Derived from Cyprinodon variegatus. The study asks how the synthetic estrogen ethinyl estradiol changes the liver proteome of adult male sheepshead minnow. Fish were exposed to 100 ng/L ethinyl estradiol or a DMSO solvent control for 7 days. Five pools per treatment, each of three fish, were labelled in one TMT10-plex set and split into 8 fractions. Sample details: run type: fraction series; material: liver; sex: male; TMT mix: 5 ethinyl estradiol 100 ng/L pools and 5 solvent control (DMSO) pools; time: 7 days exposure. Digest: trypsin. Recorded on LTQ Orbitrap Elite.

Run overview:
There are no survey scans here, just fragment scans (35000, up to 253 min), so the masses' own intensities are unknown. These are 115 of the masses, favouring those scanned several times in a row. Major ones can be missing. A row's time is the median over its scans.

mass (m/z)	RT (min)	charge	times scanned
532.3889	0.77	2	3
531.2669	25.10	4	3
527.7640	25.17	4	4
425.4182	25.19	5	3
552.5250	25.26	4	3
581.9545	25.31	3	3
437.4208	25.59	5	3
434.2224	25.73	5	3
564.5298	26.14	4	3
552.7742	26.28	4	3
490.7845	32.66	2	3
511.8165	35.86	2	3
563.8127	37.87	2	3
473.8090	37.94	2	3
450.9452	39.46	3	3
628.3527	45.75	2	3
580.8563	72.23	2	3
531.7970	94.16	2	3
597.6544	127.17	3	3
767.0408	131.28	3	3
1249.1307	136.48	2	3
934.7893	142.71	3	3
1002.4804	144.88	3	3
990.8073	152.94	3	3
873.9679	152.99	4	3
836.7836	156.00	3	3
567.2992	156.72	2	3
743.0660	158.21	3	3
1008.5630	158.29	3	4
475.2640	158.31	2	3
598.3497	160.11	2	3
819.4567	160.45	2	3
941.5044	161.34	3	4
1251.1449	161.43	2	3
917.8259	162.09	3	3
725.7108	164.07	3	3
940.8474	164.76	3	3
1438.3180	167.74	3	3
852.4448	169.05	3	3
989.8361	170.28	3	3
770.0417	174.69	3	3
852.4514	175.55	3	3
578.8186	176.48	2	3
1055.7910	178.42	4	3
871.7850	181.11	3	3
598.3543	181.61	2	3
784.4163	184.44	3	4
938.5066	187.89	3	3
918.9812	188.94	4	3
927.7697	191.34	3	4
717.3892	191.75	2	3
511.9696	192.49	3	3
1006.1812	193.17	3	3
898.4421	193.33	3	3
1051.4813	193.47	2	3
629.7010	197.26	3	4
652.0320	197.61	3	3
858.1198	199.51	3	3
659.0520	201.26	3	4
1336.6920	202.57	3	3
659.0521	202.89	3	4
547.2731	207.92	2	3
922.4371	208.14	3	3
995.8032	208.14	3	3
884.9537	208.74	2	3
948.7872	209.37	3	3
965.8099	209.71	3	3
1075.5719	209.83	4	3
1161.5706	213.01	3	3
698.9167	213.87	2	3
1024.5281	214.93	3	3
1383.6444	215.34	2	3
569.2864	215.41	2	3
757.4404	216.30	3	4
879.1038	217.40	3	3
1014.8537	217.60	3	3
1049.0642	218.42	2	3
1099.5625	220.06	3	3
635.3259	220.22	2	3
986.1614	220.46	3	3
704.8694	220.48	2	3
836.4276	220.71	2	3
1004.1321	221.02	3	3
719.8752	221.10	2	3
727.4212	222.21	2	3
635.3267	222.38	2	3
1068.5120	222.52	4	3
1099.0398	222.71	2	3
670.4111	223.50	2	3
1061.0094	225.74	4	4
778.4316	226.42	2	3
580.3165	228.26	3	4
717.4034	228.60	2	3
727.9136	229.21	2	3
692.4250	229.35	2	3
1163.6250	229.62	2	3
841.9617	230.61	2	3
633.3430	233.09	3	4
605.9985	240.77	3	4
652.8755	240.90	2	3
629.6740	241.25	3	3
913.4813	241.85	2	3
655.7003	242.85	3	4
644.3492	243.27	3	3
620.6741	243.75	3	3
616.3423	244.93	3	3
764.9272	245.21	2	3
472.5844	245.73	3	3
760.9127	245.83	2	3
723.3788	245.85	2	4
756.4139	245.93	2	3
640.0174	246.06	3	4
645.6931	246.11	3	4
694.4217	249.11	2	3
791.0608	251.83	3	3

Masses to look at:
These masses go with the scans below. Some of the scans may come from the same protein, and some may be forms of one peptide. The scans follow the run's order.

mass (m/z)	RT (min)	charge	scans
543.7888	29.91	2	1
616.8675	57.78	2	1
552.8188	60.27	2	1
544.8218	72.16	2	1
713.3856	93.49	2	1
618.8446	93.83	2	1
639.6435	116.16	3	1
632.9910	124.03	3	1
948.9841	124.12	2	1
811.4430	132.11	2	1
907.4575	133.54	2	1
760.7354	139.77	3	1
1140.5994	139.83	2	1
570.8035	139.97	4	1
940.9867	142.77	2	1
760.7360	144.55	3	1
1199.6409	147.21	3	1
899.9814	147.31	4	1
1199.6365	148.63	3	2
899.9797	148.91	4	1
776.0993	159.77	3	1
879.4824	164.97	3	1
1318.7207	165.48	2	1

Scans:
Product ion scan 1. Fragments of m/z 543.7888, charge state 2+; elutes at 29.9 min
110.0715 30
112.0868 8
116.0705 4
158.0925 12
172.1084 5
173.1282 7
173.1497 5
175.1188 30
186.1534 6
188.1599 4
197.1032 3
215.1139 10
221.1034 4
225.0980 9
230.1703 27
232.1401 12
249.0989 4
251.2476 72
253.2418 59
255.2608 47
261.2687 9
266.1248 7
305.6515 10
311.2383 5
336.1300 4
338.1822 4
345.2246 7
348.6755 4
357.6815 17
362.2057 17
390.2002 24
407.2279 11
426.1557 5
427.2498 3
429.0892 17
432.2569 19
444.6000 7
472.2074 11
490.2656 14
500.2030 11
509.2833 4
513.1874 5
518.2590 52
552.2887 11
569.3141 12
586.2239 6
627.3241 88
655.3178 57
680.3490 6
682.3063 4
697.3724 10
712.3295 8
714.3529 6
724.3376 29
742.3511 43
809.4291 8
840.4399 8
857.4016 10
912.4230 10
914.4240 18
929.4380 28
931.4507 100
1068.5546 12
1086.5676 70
Peak labels:
- imm(H), 110.0715
- imm(R-NH3), 112.0868
- y_1-NH3, 158.0925
- y_1, 175.1188
- int(HS-CO), 197.1032
- y_2-NH3, 215.1139
- int(HS), 225.0980
- whole tag, 230.1703
- y_2, 232.1401
- int(QH), 266.1248
- int(HSL), 338.1822
- y_3, 345.2246
- a_1, 362.2057
- b_1, 390.2002
- y_4, 432.2569
- a_2, 490.2656
- b_2, 518.2590
- y_5-NH3, 552.2887
- y_5, 569.3141
- a_3, 627.3241
- b_3, 655.3178
- y_6-NH3, 680.3490
- y_6, 697.3724
- a_4, 714.3529
- b_4-H2O, 724.3376
- b_4, 742.3511
- precursor, 1086.5676
First choice: [TMT6plex]-C[Carbamidomethyl]QHSLGR (very strong, 99%)
From: phosphoenolpyruvate carboxykinase (GTP) (A0A3Q2FEZ2)

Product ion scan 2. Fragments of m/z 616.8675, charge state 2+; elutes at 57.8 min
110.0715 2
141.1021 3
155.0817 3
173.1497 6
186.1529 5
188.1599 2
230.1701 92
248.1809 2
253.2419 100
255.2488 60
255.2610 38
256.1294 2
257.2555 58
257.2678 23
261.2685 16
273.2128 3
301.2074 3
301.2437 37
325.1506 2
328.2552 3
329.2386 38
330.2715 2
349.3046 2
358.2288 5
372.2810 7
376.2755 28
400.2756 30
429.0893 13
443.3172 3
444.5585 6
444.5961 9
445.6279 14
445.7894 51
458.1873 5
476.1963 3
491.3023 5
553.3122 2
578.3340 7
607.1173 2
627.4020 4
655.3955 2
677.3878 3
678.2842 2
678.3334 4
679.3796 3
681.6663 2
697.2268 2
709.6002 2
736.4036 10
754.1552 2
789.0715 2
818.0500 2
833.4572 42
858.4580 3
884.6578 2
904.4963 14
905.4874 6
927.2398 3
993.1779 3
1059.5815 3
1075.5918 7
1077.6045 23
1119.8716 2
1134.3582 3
Peak labels:
- whole tag, 230.1701
- int(PGT), 256.1294
- a_1, 301.2437
- b_1, 329.2386
- a_2, 372.2810
- y_1, 376.2755
- b_2, 400.2756
- int(PGTSD), 458.1873
- y_2, 491.3023
- y_3, 578.3340
- a_5, 627.4020
- b_5, 655.3955
- y_4, 679.3796
- y_5, 736.4036
- y_6, 833.4572
- y_7, 904.4963
First choice: [TMT6plex]-VAPGTSDK[TMT6plex] (very strong, 99%)
From: phosphoenolpyruvate carboxykinase (GTP) (A0A3Q2FEZ2)

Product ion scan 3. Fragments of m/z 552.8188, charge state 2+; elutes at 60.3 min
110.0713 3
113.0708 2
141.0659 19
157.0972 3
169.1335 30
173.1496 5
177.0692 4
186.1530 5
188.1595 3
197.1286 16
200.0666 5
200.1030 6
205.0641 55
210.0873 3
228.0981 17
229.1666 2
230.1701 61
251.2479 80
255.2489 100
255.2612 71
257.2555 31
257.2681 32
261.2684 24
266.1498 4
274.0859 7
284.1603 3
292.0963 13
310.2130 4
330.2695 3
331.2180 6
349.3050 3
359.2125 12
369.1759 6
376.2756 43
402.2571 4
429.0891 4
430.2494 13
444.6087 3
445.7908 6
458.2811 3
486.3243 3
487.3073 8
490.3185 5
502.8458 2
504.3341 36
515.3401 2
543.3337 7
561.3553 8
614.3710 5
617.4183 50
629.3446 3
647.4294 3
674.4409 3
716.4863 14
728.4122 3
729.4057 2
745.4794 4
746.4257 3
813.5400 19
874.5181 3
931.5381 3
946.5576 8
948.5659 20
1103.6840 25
Peak labels:
- b_2-CH4SO, 141.0659
- a_2, 177.0692
- b_2, 205.0641
- b_3-CH4SO, 228.0981
- whole tag, 230.1701
- int(SPV-H2O), 266.1498
- b_3-H2O, 274.0859
- int(SPV), 284.1603
- b_3, 292.0963
- int(PVL), 310.2130
- y_1, 376.2756
- y_2-H2O, 486.3243
- y_2-NH3, 487.3073
- y_2, 504.3341
- y_3, 617.4183
- y_4, 716.4863
- y_5, 813.5400
First choice: M[Oxidation]GSPVLQK[TMT6plex] (very strong, 99%)
From: phosphoenolpyruvate carboxykinase (GTP) (A0A3Q2FEZ2)

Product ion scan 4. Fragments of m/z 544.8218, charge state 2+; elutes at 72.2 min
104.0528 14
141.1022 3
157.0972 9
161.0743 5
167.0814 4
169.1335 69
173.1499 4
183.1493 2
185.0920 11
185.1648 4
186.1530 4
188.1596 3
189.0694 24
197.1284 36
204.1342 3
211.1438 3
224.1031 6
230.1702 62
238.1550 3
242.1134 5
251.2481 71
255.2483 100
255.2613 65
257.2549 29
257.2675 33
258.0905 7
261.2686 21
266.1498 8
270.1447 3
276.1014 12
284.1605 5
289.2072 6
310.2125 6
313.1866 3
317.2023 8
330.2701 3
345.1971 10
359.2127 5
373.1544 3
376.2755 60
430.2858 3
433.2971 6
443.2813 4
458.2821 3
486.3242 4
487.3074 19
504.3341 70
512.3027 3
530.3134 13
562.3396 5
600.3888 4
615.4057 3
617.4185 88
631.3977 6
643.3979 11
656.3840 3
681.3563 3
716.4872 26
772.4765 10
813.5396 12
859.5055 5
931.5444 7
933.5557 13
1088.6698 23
Relative to scan 3, the neutral mass is about 15.99 Da lighter. Shared peaks include that scan's y_1, y_2, y_3, y_4 and y_5. Moved by the same mass: scan 3's b_2 to 189.0694, b_3 to 276.1014.
Peak labels:
- imm(M), 104.0528
- a_2, 161.0743
- b_2, 189.0694
- int(GSP-H2O), 224.1031
- whole tag, 230.1702
- int(GSP), 242.1134
- b_3-H2O, 258.0905
- int(SPV-H2O), 266.1498
- b_3, 276.1014
- int(SPV), 284.1605
- int(PVL), 310.2125
- b_4, 373.1544
- y_1, 376.2755
- y_2-H2O, 486.3242
- y_2-NH3, 487.3074
- y_2, 504.3341
- y_3-NH3, 600.3888
- y_3, 617.4185
- y_4, 716.4872
- y_5, 813.5396
First choice: MGSPVLQK[TMT6plex] (very strong, 99%)
From: phosphoenolpyruvate carboxykinase (GTP) (A0A3Q2FEZ2)

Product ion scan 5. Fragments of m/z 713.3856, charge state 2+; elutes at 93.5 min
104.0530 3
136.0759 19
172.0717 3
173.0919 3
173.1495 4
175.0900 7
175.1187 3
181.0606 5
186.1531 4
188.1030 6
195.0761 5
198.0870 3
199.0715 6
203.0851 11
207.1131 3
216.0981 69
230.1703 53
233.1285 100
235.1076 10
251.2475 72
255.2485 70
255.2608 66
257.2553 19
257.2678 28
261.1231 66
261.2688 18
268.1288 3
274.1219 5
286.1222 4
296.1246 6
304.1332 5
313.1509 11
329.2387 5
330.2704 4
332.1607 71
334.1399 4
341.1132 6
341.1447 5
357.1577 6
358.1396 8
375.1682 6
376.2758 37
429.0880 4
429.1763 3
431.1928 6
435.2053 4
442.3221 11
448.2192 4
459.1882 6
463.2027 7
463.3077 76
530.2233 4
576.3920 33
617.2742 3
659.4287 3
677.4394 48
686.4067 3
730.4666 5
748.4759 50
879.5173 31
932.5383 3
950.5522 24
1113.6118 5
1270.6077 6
Peak labels:
- imm(M), 104.0530
- imm(Y), 136.0759
- a_2, 188.1030
- b_2-H2O, 198.0870
- b_2-NH3, 199.0715
- b_2, 216.0981
- whole tag, 230.1703
- int(AMA), 274.1219
- int(MAT-H2O), 286.1222
- b_3-NH3, 296.1246
- int(MAT), 304.1332
- b_3, 313.1509
- int(PYA), 332.1607
- int(NPY), 375.1682
- y_1, 376.2758
- b_4-NH3, 459.1882
- int(PYAM), 463.2027
- y_2, 463.3077
- b_5-NH3, 530.2233
- y_3, 576.3920
- y_4-H2O, 659.4287
- y_4, 677.4394
- y_5-H2O, 730.4666
- y_5, 748.4759
- y_6, 879.5173
- y_7-H2O, 932.5383
- y_7, 950.5522
- y_8, 1113.6118
First choice: TNPYAMATISK[TMT6plex] (very strong, 99%)
From: phosphoenolpyruvate carboxykinase (GTP) (A0A3Q2FEZ2)

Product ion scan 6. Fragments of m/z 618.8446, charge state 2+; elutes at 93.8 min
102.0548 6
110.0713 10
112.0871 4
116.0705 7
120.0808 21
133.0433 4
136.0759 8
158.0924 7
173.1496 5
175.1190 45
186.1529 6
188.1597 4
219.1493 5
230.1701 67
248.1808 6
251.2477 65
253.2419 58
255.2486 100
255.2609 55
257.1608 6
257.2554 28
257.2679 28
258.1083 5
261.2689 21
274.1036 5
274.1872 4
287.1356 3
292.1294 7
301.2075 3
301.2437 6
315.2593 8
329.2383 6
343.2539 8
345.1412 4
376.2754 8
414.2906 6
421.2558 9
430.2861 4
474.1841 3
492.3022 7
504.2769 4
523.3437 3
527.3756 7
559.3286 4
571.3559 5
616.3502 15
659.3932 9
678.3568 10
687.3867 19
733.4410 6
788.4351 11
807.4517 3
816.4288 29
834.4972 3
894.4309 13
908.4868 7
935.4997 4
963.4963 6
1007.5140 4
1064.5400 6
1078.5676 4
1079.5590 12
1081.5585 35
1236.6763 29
Peak labels:
- imm(E), 102.0548
- imm(R-NH3), 112.0871
- imm(F), 120.0808
- y_1-NH3, 158.0924
- y_1, 175.1190
- whole tag, 230.1701
- y_2-NH3, 257.1608
- int(EGA), 258.1083
- int(SEG), 274.1036
- y_2, 274.1872
- a_1, 315.2593
- b_1, 343.2539
- int(SEGA), 345.1412
- y_3, 421.2558
- b_2, 430.2861
- b_3, 559.3286
- b_4, 616.3502
- a_5, 659.3932
- y_6, 678.3568
- b_5, 687.3867
- a_6, 788.4351
- b_6, 816.4288
- y_8, 894.4309
- a_7, 935.4997
- b_7, 963.4963
- precursor, 1236.6763
First choice: [TMT6plex]-LSEGAEFVR (very strong, 99%)
From: phosphoenolpyruvate carboxykinase (GTP) (A0A3Q2FEZ2)

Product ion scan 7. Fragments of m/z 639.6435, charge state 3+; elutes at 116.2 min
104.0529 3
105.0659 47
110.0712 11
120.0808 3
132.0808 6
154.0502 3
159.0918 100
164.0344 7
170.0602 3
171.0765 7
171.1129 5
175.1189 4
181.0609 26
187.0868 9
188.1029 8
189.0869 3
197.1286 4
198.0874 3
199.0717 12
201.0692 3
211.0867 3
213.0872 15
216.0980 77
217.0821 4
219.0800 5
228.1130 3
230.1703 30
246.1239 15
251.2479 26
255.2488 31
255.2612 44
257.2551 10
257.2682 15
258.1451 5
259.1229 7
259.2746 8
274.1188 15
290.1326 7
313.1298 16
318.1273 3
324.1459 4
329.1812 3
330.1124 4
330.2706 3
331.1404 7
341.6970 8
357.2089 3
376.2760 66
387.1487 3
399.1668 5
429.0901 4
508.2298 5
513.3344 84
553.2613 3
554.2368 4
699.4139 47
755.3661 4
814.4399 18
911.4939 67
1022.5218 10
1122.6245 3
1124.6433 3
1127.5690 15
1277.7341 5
Peak labels:
- imm(M), 104.0529
- imm(H), 110.0712
- imm(W), 159.0918
- int(LG), 171.1129
- a_2, 188.1029
- int(SE-CO), 189.0869
- b_2-H2O, 198.0874
- b_2-NH3, 199.0717
- int(MS-H2O), 201.0692
- int(PD), 213.0872
- b_2, 216.0980
- int(SE), 217.0821
- int(MS), 219.0800
- whole tag, 230.1703
- int(SW-CO), 246.1239
- int(LGS), 258.1451
- int(SW), 274.1188
- int(WM-CO), 290.1326
- int(GSW-H2O), 313.1298
- int(WM), 318.1273
- int(WH), 324.1459
- b_3, 329.1812
- int(GSW), 331.1404
- y_3-NH3++, 341.6970
- y_1, 376.2760
- int(PDW), 399.1668
- y_2, 513.3344
- y_3, 699.4139
- y_4, 814.4399
- y_5, 911.4939
- y_6-H2O, 1022.5218
- y_7, 1127.5690
First choice: SQLGSWMSEPDWHK[TMT6plex] (very strong, 99%)
From: phosphoenolpyruvate carboxykinase (GTP) (A0A3Q2FEZ2)

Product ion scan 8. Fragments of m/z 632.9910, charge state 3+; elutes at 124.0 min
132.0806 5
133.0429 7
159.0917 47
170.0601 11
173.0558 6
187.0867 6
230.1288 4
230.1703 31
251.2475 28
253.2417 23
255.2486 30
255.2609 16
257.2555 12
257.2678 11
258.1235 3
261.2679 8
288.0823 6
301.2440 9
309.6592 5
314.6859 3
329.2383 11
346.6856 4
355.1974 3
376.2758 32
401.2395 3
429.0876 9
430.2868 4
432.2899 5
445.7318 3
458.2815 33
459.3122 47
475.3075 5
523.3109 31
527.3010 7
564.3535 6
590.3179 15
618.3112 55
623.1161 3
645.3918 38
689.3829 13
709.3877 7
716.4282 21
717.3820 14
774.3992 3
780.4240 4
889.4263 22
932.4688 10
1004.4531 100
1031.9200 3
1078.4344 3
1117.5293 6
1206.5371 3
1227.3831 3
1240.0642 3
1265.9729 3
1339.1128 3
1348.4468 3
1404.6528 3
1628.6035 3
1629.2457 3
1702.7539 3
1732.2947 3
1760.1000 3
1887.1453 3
Peak labels:
- imm(C(cam)), 133.0429
- imm(W), 159.0917
- int(GD), 173.0558
- int(AW-CO), 230.1288
- whole tag, 230.1703
- int(AW), 258.1235
- int(GDD), 288.0823
- a_1, 301.2440
- b_1, 329.2383
- y_3-NH3++, 346.6856
- y_3++, 355.1974
- y_1, 376.2758
- a_2, 430.2868
- b_2, 458.2815
- y_2-CH4SO, 459.3122
- y_2, 523.3109
- a_3, 590.3179
- b_3, 618.3112
- y_3-CH4SO, 645.3918
- a_4, 689.3829
- y_3, 709.3877
- y_4-CH4SO, 716.4282
- b_4, 717.3820
- b_5, 774.3992
- y_4, 780.4240
- b_6, 889.4263
- b_7, 1004.4531
- b_8, 1117.5293
First choice: [TMT6plex]-VEC[Carbamidomethyl]VGDDIAWM[Oxidation]K[TMT6plex] (very strong, 99%)
From: phosphoenolpyruvate carboxykinase (GTP) (A0A3Q2FEZ2)

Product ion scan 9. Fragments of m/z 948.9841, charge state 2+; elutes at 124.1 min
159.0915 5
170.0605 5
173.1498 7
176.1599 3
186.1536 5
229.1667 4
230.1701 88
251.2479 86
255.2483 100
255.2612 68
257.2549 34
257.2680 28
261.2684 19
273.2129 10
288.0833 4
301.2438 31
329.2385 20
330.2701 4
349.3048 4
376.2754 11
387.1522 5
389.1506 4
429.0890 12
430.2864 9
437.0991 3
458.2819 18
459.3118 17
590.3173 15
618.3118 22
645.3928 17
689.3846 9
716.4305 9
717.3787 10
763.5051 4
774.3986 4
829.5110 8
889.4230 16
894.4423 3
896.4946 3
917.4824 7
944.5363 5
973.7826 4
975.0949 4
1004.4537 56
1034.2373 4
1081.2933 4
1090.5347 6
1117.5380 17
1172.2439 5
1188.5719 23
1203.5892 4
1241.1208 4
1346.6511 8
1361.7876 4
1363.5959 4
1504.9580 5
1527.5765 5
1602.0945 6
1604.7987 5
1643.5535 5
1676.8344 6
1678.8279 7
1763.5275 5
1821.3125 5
The same neutral mass as scan 8, in a different charge state and at about the same time. Shared peaks include scan 8's b_2, b_3, b_4, b_5, b_6, b_7, b_8 and y_1.
Peak labels:
- imm(W), 159.0915
- whole tag, 230.1701
- int(GDD), 288.0833
- a_1, 301.2438
- b_1, 329.2385
- y_1, 376.2754
- int(VGDD), 387.1522
- int(EC[Carbamidomethyl]V), 389.1506
- a_2, 430.2864
- b_2, 458.2819
- y_2-CH4SO, 459.3118
- a_3, 590.3173
- b_3, 618.3118
- y_3-CH4SO, 645.3928
- a_4, 689.3846
- y_4-CH4SO, 716.4305
- b_4, 717.3787
- b_5, 774.3986
- y_5-CH4SO, 829.5110
- b_6, 889.4230
- y_6-CH4SO, 944.5363
- b_7, 1004.4537
- b_8, 1117.5380
- b_9, 1188.5719
First choice: [TMT6plex]-VEC[Carbamidomethyl]VGDDIAWM[Oxidation]K[TMT6plex] (very strong, 99%)
From: phosphoenolpyruvate carboxykinase (GTP) (A0A3Q2FEZ2)

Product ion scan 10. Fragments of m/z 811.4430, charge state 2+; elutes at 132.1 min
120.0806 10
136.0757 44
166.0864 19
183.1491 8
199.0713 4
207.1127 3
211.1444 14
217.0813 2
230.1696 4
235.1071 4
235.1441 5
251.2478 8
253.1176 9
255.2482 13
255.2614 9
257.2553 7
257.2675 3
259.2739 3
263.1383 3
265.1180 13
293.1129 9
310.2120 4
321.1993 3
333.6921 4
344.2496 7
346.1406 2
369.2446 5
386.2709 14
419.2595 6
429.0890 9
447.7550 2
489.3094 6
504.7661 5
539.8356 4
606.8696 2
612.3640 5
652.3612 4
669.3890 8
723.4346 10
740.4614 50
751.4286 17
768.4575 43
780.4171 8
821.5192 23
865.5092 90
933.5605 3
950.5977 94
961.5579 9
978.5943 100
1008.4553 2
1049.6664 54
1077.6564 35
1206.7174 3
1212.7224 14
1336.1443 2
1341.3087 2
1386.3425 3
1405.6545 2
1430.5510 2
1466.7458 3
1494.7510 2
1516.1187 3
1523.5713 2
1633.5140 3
Peak labels:
- imm(F), 120.0806
- imm(Y), 136.0757
- y_1, 166.0864
- int(PL-CO), 183.1491
- int(ES-H2O), 199.0713
- int(PL), 211.1444
- int(ES), 217.0813
- whole tag, 230.1696
- y_2-H2O, 235.1071
- int(VY-CO), 235.1441
- y_2, 253.1176
- int(VY), 263.1383
- int(YE-CO), 265.1180
- int(YE), 293.1129
- int(VPL), 310.2120
- b_1, 386.2709
- b_3, 612.3640
- b_4-NH3, 652.3612
- b_4, 669.3890
- a_5, 740.4614
- b_5-NH3, 751.4286
- b_5, 768.4575
- b_6, 865.5092
- a_7, 950.5977
- b_7-NH3, 961.5579
- b_7, 978.5943
- a_8, 1049.6664
- b_8, 1077.6564
First choice: [TMT6plex]-RPEGVPLVYESF (very strong, 99%)
From: phosphoenolpyruvate carboxykinase (GTP) (A0A3Q2FEZ2)

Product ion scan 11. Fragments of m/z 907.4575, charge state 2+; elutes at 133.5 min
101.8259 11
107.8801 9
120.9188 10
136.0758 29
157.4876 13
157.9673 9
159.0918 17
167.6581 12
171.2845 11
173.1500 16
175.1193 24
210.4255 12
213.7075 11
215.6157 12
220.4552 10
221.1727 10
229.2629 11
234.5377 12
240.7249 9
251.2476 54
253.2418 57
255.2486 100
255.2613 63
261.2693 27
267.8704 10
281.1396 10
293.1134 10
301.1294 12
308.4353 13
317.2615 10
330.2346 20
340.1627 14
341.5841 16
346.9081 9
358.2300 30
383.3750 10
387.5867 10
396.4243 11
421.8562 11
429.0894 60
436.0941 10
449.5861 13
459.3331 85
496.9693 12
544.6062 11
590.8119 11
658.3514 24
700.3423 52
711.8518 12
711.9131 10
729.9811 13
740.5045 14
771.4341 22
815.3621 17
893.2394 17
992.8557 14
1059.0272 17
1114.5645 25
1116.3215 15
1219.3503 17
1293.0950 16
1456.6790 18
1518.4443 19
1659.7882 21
Peak labels:
- imm(Y), 136.0758
- imm(W), 159.0918
- y_1, 175.1193
- int(WGG), 301.1294
- a_1, 330.2346
- b_1, 358.2300
- b_4, 658.3514
- y_5, 700.3423
- b_5, 771.4341
- y_6, 815.3621
- b_8, 1114.5645
- y_12, 1456.6790
First choice: [TMT6plex]-QWGGLVEDYYAQR (strong, 85%)
From: Alpha-N-acetylglucosaminidase (A0A3Q2FPF7)

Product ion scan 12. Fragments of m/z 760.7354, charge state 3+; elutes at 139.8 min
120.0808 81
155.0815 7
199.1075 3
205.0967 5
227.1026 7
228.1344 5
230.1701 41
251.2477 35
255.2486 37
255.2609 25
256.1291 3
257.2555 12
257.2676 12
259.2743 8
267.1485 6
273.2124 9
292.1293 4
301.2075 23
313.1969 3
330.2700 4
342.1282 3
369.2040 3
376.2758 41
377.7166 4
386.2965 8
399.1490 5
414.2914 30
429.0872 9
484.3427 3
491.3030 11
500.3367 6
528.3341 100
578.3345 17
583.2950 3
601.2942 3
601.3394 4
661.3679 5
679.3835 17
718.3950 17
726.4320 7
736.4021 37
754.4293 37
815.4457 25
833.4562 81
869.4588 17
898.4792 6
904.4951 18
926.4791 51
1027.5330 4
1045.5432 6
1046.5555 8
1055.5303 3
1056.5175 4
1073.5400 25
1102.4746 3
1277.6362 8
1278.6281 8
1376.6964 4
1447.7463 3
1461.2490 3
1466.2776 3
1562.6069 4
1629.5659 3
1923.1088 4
Relative to scan 2, this peptide measures about 1047.46 Da heavier. Recurring here: that scan's y_1, y_2, y_3, y_4, y_5, y_6 and y_7. Shifted by that mass: that scan's b_1 to 1376.6964 (b_11 here), b_2 to 1447.7463 (b_12 here).
Peak labels:
- imm(F), 120.0808
- int(PG), 155.0815
- int(PE-CO), 199.1075
- int(GF), 205.0967
- int(PE), 227.1026
- int(IN), 228.1344
- whole tag, 230.1701
- int(PGT), 256.1291
- a_1, 273.2124
- b_1, 301.2075
- int(PEN[Deamidated]), 342.1282
- y_1, 376.2758
- a_2, 386.2965
- int(PEN[Deamidated]G), 399.1490
- b_2, 414.2914
- y_2, 491.3030
- a_3, 500.3367
- b_3, 528.3341
- y_3, 578.3345
- y_4-H2O, 661.3679
- y_4, 679.3835
- y_5-H2O, 718.3950
- a_5, 726.4320
- y_5, 736.4021
- b_5, 754.4293
- y_6-H2O, 815.4457
- y_6, 833.4562
- b_6, 869.4588
- a_7, 898.4792
- y_7, 904.4951
- b_7, 926.4791
- b_8-H2O, 1055.5303
- b_8-NH3, 1056.5175
- b_8, 1073.5400
- b_10, 1277.6362
- b_11, 1376.6964
- b_12, 1447.7463
First choice: [TMT6plex]-AINPEN[Deamidated]GFFGVAPGTSDK[TMT6plex] (very strong, 99%)
From: phosphoenolpyruvate carboxykinase (GTP) (A0A3Q2FEZ2)

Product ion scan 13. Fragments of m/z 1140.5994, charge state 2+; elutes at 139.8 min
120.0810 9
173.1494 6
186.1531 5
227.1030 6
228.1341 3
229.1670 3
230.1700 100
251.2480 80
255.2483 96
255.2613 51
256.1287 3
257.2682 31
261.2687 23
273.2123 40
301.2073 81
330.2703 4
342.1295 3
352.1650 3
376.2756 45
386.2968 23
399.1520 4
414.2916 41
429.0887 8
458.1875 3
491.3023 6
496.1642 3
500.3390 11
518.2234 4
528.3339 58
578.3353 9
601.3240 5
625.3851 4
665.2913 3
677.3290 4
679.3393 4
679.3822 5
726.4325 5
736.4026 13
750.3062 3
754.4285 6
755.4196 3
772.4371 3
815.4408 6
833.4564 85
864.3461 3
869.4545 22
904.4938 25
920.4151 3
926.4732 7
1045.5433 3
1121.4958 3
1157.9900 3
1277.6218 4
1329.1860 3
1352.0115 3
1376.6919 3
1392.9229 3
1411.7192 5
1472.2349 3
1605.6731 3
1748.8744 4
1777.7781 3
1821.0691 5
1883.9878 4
The same neutral mass as scan 12, at another charge and at about the same time. The peaks in common include that scan's b_11, y_1, y_2, y_3, y_4, y_5, y_6 and y_7.
Peak labels:
- imm(F), 120.0810
- int(PE), 227.1030
- int(IN), 228.1341
- whole tag, 230.1700
- int(PGT), 256.1287
- a_1, 273.2123
- b_1, 301.2073
- int(PEN[Deamidated]), 342.1295
- int(GFF), 352.1650
- y_1, 376.2756
- a_2, 386.2968
- int(PEN[Deamidated]G), 399.1520
- b_2, 414.2916
- int(PGTSD), 458.1875
- y_2, 491.3023
- a_3, 500.3390
- b_3, 528.3339
- y_3, 578.3353
- b_4, 625.3851
- y_4, 679.3822
- a_5, 726.4325
- y_5, 736.4026
- b_5, 754.4285
- y_6-H2O, 815.4408
- y_6, 833.4564
- b_6, 869.4545
- y_7, 904.4938
- b_7, 926.4732
- b_11, 1376.6919
First choice: [TMT6plex]-AINPEN[Deamidated]GFFGVAPGTSDK[TMT6plex] (very strong, 99%)
From: phosphoenolpyruvate carboxykinase (GTP) (A0A3Q2FEZ2)

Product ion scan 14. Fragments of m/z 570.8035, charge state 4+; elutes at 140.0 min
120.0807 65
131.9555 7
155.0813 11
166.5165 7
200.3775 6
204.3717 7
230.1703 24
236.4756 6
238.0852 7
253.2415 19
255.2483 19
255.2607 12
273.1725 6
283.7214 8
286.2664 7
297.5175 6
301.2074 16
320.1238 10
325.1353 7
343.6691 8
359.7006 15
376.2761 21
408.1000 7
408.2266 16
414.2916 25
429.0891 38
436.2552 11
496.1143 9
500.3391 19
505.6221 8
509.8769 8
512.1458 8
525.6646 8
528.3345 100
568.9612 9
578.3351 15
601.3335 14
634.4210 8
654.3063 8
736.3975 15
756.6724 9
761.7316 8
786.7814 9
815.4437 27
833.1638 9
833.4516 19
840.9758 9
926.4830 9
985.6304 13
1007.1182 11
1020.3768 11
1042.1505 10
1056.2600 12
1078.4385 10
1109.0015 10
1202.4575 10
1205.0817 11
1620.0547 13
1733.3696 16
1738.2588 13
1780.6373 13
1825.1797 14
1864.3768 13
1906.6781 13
The same neutral mass as scan 12, at another charge and at about the same time. Recurring here: scan 12's b_1, b_2, b_3, b_7, y_1, y_3, y_5 and y_6.
Peak labels:
- imm(F), 120.0807
- whole tag, 230.1703
- b_1, 301.2074
- int(N[Deamidated]GF), 320.1238
- y_5-H2O++, 359.7006
- y_1, 376.2761
- y_6-H2O++, 408.2266
- b_2, 414.2916
- a_3, 500.3391
- b_3, 528.3345
- y_3, 578.3351
- y_5, 736.3975
- y_6-H2O, 815.4437
- y_6, 833.4516
- b_7, 926.4830
First choice: [TMT6plex]-AINPEN[Deamidated]GFFGVAPGTSDK[TMT6plex] (moderate, 75%)
From: phosphoenolpyruvate carboxykinase (GTP) (A0A3Q2FEZ2), if the peptide is right

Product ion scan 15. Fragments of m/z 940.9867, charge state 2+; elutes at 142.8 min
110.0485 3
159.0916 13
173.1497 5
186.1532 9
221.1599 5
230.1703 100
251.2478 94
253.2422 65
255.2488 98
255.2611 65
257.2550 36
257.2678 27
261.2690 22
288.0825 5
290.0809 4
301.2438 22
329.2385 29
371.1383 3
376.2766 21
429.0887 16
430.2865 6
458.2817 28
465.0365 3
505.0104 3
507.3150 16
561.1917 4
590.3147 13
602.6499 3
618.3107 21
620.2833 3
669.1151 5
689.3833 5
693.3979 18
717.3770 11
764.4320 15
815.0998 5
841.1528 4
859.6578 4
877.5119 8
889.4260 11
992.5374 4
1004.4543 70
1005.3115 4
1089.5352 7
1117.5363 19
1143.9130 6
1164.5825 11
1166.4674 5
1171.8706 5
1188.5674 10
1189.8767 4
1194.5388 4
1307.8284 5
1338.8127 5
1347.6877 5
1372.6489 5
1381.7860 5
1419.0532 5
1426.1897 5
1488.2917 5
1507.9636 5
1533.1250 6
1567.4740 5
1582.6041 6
Relative to scan 8, the neutral mass is about 15.99 Da lighter. The peaks in common include that scan's b_1, b_2, b_3, b_4, b_6, b_7, b_8 and y_1. Shifted by that mass: that scan's y_2 to 507.3150, y_3 to 693.3979, y_4 to 764.4320.
Peak labels:
- imm(W), 159.0916
- whole tag, 230.1703
- int(GDD), 288.0825
- a_1, 301.2438
- b_1, 329.2385
- y_1, 376.2766
- a_2, 430.2865
- b_2, 458.2817
- y_2, 507.3150
- a_3, 590.3147
- b_3, 618.3107
- a_4, 689.3833
- y_3, 693.3979
- b_4, 717.3770
- y_4, 764.4320
- y_5, 877.5119
- b_6, 889.4260
- y_6, 992.5374
- b_7, 1004.4543
- a_8, 1089.5352
- b_8, 1117.5363
- y_8, 1164.5825
- b_9, 1188.5674
First choice: [TMT6plex]-VEC[Carbamidomethyl]VGDDIAWMK[TMT6plex] (very strong, 99%)
From: phosphoenolpyruvate carboxykinase (GTP) (A0A3Q2FEZ2)

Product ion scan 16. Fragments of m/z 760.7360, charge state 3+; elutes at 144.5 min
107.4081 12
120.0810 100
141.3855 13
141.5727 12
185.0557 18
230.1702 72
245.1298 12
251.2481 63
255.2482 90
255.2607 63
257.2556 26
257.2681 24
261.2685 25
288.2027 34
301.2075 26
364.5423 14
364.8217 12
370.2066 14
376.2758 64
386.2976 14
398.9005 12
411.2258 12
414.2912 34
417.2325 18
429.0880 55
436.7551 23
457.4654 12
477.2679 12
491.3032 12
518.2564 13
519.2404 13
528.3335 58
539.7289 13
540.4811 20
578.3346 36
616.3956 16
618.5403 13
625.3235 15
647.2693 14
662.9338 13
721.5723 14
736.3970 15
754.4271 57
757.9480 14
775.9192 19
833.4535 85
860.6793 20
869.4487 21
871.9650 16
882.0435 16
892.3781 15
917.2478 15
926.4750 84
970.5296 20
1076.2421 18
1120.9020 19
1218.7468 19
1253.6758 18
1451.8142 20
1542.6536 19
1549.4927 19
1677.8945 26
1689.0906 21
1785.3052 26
Same precursor as scan 12, but 5 min later. Shared peaks include scan 12's b_5, b_6, b_7, y_1, y_2, y_3, y_5 and y_6.
Peak labels:
- imm(F), 120.0810
- whole tag, 230.1702
- b_1, 301.2075
- y_1, 376.2758
- a_2, 386.2976
- b_2, 414.2912
- y_6++, 417.2325
- y_2, 491.3032
- b_3, 528.3335
- y_3, 578.3346
- y_5, 736.3970
- b_5, 754.4271
- y_6, 833.4535
- b_6, 869.4487
- b_7, 926.4750
First choice: [TMT6plex]-AINPEN[Deamidated]GFFGVAPGTSDK[TMT6plex] (strong, 90%)
From: phosphoenolpyruvate carboxykinase (GTP) (A0A3Q2FEZ2)

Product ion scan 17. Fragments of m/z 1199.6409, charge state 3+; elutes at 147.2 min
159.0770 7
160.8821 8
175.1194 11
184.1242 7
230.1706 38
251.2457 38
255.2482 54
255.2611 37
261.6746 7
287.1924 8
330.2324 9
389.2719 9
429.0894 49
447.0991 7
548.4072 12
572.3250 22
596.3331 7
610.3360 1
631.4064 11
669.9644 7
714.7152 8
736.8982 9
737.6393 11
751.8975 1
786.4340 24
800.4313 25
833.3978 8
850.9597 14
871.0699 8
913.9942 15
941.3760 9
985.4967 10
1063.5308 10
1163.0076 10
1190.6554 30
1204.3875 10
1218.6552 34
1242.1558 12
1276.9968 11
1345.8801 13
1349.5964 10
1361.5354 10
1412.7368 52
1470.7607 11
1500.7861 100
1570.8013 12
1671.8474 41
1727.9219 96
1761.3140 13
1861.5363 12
Peak labels:
- int(TG), 159.0770
- y_1, 175.1194
- whole tag, 230.1706
- b_1, 287.1924
- a_2, 330.2324
- b_4, 572.3250
- b_11++, 800.4313
- b_13++, 913.9942
- a_7, 1190.6554
- b_7, 1218.6552
- y_13, 1412.7368
- b_10, 1500.7861
- y_15, 1570.8013
- y_16, 1671.8474
- b_12, 1727.9219
First choice: [TMT6plex]-GAVDEC[Carbamidomethyl]K[TMT6plex]PANVQVVTGTPEETANILAGLER (strong, 90%)
From: phosphoenolpyruvate carboxykinase (GTP) (A0A3Q2FEZ2)

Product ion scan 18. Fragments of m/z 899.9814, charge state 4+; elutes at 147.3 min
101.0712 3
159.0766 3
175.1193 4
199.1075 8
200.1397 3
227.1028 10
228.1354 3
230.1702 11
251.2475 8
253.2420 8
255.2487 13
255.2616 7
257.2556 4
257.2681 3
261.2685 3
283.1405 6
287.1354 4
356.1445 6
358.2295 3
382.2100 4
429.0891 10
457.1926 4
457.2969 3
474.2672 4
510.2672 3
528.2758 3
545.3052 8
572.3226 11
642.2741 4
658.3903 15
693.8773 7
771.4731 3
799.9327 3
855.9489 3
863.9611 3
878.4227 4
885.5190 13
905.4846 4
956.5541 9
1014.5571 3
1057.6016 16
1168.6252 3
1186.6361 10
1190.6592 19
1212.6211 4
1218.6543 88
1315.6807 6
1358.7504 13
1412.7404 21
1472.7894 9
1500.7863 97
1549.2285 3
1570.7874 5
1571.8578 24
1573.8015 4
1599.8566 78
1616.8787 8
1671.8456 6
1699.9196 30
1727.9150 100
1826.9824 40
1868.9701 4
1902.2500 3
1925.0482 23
Same neutral mass as scan 17, in a different charge state and at about the same time. Shared peaks include scan 17's b_4, b_7, b_10, b_12, y_1, y_13 and y_16.
Peak labels:
- imm(Q), 101.0712
- int(TG), 159.0766
- y_1, 175.1193
- int(TP), 199.1075
- int(VQ-CO), 200.1397
- int(PE), 227.1028
- int(VQ), 228.1354
- whole tag, 230.1702
- int(PAN), 283.1405
- y_2-NH3, 287.1354
- int(PEE), 356.1445
- b_2, 358.2295
- int(PANV), 382.2100
- int(TPEE), 457.1926
- b_3, 457.2969
- y_4, 474.2672
- int(PANVQ), 510.2672
- y_5-NH3, 528.2758
- y_5, 545.3052
- b_4, 572.3226
- int(PEETAN), 642.2741
- y_6, 658.3903
- b_9++, 693.8773
- y_7, 771.4731
- b_12-NH3++, 855.9489
- y_8, 885.5190
- b_13-NH3++, 905.4846
- y_9, 956.5541
- y_10, 1057.6016
- y_11-H2O, 1168.6252
- y_11, 1186.6361
- a_7, 1190.6592
- b_7, 1218.6543
- y_12, 1315.6807
- y_13, 1412.7404
- a_10, 1472.7894
- b_10, 1500.7863
- a_11, 1571.8578
- b_11, 1599.8566
- y_16, 1671.8456
- a_12, 1699.9196
- b_12, 1727.9150
- b_13, 1826.9824
First choice: [TMT6plex]-GAVDEC[Carbamidomethyl]K[TMT6plex]PANVQVVTGTPEETANILAGLER (very strong, 99%)
From: phosphoenolpyruvate carboxykinase (GTP) (A0A3Q2FEZ2)

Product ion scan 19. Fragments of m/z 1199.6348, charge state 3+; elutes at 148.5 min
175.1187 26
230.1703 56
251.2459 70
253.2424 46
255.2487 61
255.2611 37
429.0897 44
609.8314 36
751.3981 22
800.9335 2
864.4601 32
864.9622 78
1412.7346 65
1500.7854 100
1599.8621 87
Same neutral mass as scan 18, in a different charge state. Shared peaks include that scan's b_10, b_11, y_1 and y_13.
Peak labels:
- y_1, 175.1187
- whole tag, 230.1703
- b_7++, 609.8314
- b_12++, 864.4601
- y_13, 1412.7346
- b_10, 1500.7854
- b_11, 1599.8621
First choice: [TMT6plex]-GAVDEC[Carbamidomethyl]K[TMT6plex]PANVQVVTGTPEETANILAGLER (weak, 60%)
From: phosphoenolpyruvate carboxykinase (GTP) (A0A3Q2FEZ2), if the peptide is right

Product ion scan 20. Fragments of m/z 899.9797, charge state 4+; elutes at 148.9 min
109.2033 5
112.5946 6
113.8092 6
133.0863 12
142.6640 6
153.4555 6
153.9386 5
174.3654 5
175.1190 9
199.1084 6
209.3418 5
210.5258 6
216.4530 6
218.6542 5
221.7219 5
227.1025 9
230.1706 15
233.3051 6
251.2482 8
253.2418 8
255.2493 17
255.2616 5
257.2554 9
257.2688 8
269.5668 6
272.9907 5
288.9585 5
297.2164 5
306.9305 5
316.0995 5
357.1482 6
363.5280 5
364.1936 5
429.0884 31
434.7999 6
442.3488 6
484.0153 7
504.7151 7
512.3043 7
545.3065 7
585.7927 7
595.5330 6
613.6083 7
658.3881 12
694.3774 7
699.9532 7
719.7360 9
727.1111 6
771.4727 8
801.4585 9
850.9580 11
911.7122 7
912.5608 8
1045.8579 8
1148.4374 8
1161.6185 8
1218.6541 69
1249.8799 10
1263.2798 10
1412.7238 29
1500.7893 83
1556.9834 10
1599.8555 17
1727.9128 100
The same precursor as scan 18, but 2 min later. The peaks in common include that scan's b_7, b_10, b_11, b_12, y_1, y_5, y_6 and y_7.
Peak labels:
- y_1, 175.1190
- int(TP), 199.1084
- int(PE), 227.1025
- whole tag, 230.1706
- y_5, 545.3065
- y_6, 658.3881
- y_7, 771.4727
- b_7, 1218.6541
- b_10, 1500.7893
- b_11, 1599.8555
- b_12, 1727.9128
First choice: [TMT6plex]-GAVDEC[Carbamidomethyl]K[TMT6plex]PANVQVVTGTPEETANILAGLER (strong, 90%)
From: phosphoenolpyruvate carboxykinase (GTP) (A0A3Q2FEZ2)

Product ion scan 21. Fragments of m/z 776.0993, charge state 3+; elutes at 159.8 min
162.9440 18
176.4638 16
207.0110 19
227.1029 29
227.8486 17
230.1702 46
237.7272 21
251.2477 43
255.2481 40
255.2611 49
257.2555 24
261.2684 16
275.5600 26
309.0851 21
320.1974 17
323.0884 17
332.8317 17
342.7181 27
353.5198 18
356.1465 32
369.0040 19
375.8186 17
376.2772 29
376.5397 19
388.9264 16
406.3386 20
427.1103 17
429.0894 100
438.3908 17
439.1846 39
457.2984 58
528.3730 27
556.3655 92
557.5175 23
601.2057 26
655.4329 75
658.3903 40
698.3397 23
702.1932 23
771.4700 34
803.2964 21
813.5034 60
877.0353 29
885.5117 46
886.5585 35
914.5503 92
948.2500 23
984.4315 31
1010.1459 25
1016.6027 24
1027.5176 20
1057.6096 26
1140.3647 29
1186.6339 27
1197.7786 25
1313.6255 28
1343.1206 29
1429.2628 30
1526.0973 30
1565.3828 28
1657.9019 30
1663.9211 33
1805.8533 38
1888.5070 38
Compared with scan 20, the neutral mass is about 1270.61 Da lighter. Recurring here: scan 20's y_6 and y_7. Shifted by that mass: that scan's b_12 to 457.2984 (b_2 here).
Peak labels:
- whole tag, 230.1702
- int(PEE), 356.1465
- b_2, 457.2984
- a_3, 528.3730
- b_3, 556.3655
- b_4, 655.4329
- y_6, 658.3903
- y_7, 771.4700
- b_6, 813.5034
- y_8, 885.5117
- a_7, 886.5585
- b_7, 914.5503
- y_10, 1057.6096
- y_11, 1186.6339
First choice: [TMT6plex]-VQVVTGTPEETANILAGLER (very strong, 99%)
From: phosphoenolpyruvate carboxykinase (GTP) (A0A3Q2FEZ2)

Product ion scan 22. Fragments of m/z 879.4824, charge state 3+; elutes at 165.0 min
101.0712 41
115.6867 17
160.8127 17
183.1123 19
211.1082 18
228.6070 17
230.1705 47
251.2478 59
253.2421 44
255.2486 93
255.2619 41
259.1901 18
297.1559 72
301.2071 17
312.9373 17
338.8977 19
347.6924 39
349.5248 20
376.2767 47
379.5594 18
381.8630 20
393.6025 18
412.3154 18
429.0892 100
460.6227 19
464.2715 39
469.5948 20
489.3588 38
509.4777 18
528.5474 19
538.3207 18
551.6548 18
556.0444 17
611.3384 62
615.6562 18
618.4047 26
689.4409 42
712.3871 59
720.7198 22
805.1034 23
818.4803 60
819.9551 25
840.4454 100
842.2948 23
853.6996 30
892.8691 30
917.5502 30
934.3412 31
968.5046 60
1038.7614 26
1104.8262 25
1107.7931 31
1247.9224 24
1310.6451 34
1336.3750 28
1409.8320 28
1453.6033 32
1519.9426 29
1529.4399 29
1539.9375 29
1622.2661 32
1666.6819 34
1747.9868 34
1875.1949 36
Peak labels:
- imm(Q), 101.0712
- whole tag, 230.1705
- int(PAQ), 297.1559
- b_1, 301.2071
- y_1, 376.2767
- b_2, 464.2715
- y_2, 489.3588
- b_3, 611.3384
- y_3, 618.4047
- y_4, 689.4409
- b_4, 712.3871
- y_5, 818.4803
- b_5, 840.4454
- y_6, 917.5502
- b_6, 968.5046
- b_10, 1310.6451
First choice: [TMT6plex]-AYFTQQVGADLPAQVEAELK[TMT6plex] (very strong, 99%)
From: phosphoenolpyruvate carboxykinase (GTP) (A0A3Q2FEZ2)

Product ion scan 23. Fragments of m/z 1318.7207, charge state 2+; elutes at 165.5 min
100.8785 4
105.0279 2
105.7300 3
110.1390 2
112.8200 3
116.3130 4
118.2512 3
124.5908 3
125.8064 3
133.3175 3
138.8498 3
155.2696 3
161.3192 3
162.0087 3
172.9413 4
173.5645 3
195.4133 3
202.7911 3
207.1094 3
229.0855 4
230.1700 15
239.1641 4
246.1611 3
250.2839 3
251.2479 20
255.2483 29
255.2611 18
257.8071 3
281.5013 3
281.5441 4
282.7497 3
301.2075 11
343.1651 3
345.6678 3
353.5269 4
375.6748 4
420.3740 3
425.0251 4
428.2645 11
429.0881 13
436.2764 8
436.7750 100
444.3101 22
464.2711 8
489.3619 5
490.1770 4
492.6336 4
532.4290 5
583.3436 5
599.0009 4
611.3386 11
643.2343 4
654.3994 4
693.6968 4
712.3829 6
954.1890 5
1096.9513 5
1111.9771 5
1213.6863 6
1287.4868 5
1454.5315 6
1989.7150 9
The same neutral mass as scan 22, at another charge. Recurring here: scan 22's b_1, b_2, b_3, b_4 and y_2.
Peak labels:
- whole tag, 230.1700
- b_1, 301.2075
- a_2, 436.2764
- b_2, 464.2711
- y_2, 489.3619
- a_3, 583.3436
- b_3, 611.3386
- b_4, 712.3829
- y_9, 1213.6863
First choice: [TMT6plex]-AYFTQQVGADLPAQVEAELK[TMT6plex] (strong, 90%)
From: phosphoenolpyruvate carboxykinase (GTP) (A0A3Q2FEZ2)

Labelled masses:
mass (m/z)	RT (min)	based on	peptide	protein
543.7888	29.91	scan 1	[TMT6plex]-C[Carbamidomethyl]QHSLGR	phosphoenolpyruvate carboxykinase (GTP) (A0A3Q2FEZ2)
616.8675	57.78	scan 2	[TMT6plex]-VAPGTSDK[TMT6plex]	phosphoenolpyruvate carboxykinase (GTP) (A0A3Q2FEZ2)
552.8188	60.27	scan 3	M[Oxidation]GSPVLQK[TMT6plex]	phosphoenolpyruvate carboxykinase (GTP) (A0A3Q2FEZ2)
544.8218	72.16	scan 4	MGSPVLQK[TMT6plex]	phosphoenolpyruvate carboxykinase (GTP) (A0A3Q2FEZ2)
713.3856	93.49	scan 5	TNPYAMATISK[TMT6plex]	phosphoenolpyruvate carboxykinase (GTP) (A0A3Q2FEZ2)
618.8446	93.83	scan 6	[TMT6plex]-LSEGAEFVR	phosphoenolpyruvate carboxykinase (GTP) (A0A3Q2FEZ2)
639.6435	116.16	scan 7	SQLGSWMSEPDWHK[TMT6plex]	phosphoenolpyruvate carboxykinase (GTP) (A0A3Q2FEZ2)
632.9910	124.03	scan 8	[TMT6plex]-VEC[Carbamidomethyl]VGDDIAWM[Oxidation]K[TMT6plex]	phosphoenolpyruvate carboxykinase (GTP) (A0A3Q2FEZ2)
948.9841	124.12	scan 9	[TMT6plex]-VEC[Carbamidomethyl]VGDDIAWM[Oxidation]K[TMT6plex]	phosphoenolpyruvate carboxykinase (GTP) (A0A3Q2FEZ2)
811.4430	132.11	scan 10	[TMT6plex]-RPEGVPLVYESF	phosphoenolpyruvate carboxykinase (GTP) (A0A3Q2FEZ2)
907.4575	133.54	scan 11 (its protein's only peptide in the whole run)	[TMT6plex]-QWGGLVEDYYAQR	Alpha-N-acetylglucosaminidase (A0A3Q2FPF7) (rests on one peptide)
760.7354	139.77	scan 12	[TMT6plex]-AINPEN[Deamidated]GFFGVAPGTSDK[TMT6plex]	phosphoenolpyruvate carboxykinase (GTP) (A0A3Q2FEZ2)
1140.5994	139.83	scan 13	[TMT6plex]-AINPEN[Deamidated]GFFGVAPGTSDK[TMT6plex]	phosphoenolpyruvate carboxykinase (GTP) (A0A3Q2FEZ2)
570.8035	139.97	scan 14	[TMT6plex]-AINPEN[Deamidated]GFFGVAPGTSDK[TMT6plex] (uncertain)	phosphoenolpyruvate carboxykinase (GTP) (A0A3Q2FEZ2), if the peptide is right
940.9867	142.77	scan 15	[TMT6plex]-VEC[Carbamidomethyl]VGDDIAWMK[TMT6plex]	phosphoenolpyruvate carboxykinase (GTP) (A0A3Q2FEZ2)
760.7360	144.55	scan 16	[TMT6plex]-AINPEN[Deamidated]GFFGVAPGTSDK[TMT6plex]	phosphoenolpyruvate carboxykinase (GTP) (A0A3Q2FEZ2)
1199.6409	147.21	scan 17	[TMT6plex]-GAVDEC[Carbamidomethyl]K[TMT6plex]PANVQVVTGTPEETANILAGLER	phosphoenolpyruvate carboxykinase (GTP) (A0A3Q2FEZ2)
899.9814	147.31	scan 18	[TMT6plex]-GAVDEC[Carbamidomethyl]K[TMT6plex]PANVQVVTGTPEETANILAGLER	phosphoenolpyruvate carboxykinase (GTP) (A0A3Q2FEZ2)
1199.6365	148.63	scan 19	[TMT6plex]-GAVDEC[Carbamidomethyl]K[TMT6plex]PANVQVVTGTPEETANILAGLER (uncertain)	phosphoenolpyruvate carboxykinase (GTP) (A0A3Q2FEZ2), if the peptide is right
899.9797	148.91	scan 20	[TMT6plex]-GAVDEC[Carbamidomethyl]K[TMT6plex]PANVQVVTGTPEETANILAGLER	phosphoenolpyruvate carboxykinase (GTP) (A0A3Q2FEZ2)
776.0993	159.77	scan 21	[TMT6plex]-VQVVTGTPEETANILAGLER	phosphoenolpyruvate carboxykinase (GTP) (A0A3Q2FEZ2)
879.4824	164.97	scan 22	[TMT6plex]-AYFTQQVGADLPAQVEAELK[TMT6plex]	phosphoenolpyruvate carboxykinase (GTP) (A0A3Q2FEZ2)
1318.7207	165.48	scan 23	[TMT6plex]-AYFTQQVGADLPAQVEAELK[TMT6plex]	phosphoenolpyruvate carboxykinase (GTP) (A0A3Q2FEZ2)

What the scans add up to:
- Scans 1, 2, 3, 4, 5, 6, 7, 8, 9, 10, 12, 13, 15, 16, 17, 18, 20, 21, 22 and 23: 12 peptides of phosphoenolpyruvate carboxykinase (GTP) (A0A3Q2FEZ2). These scans cover residues 40-69, 119-132, 184-207, 314-325, 334-362, 445-456 and 608-627 of its 635 residues. Scans 14 and 19 may belong here too.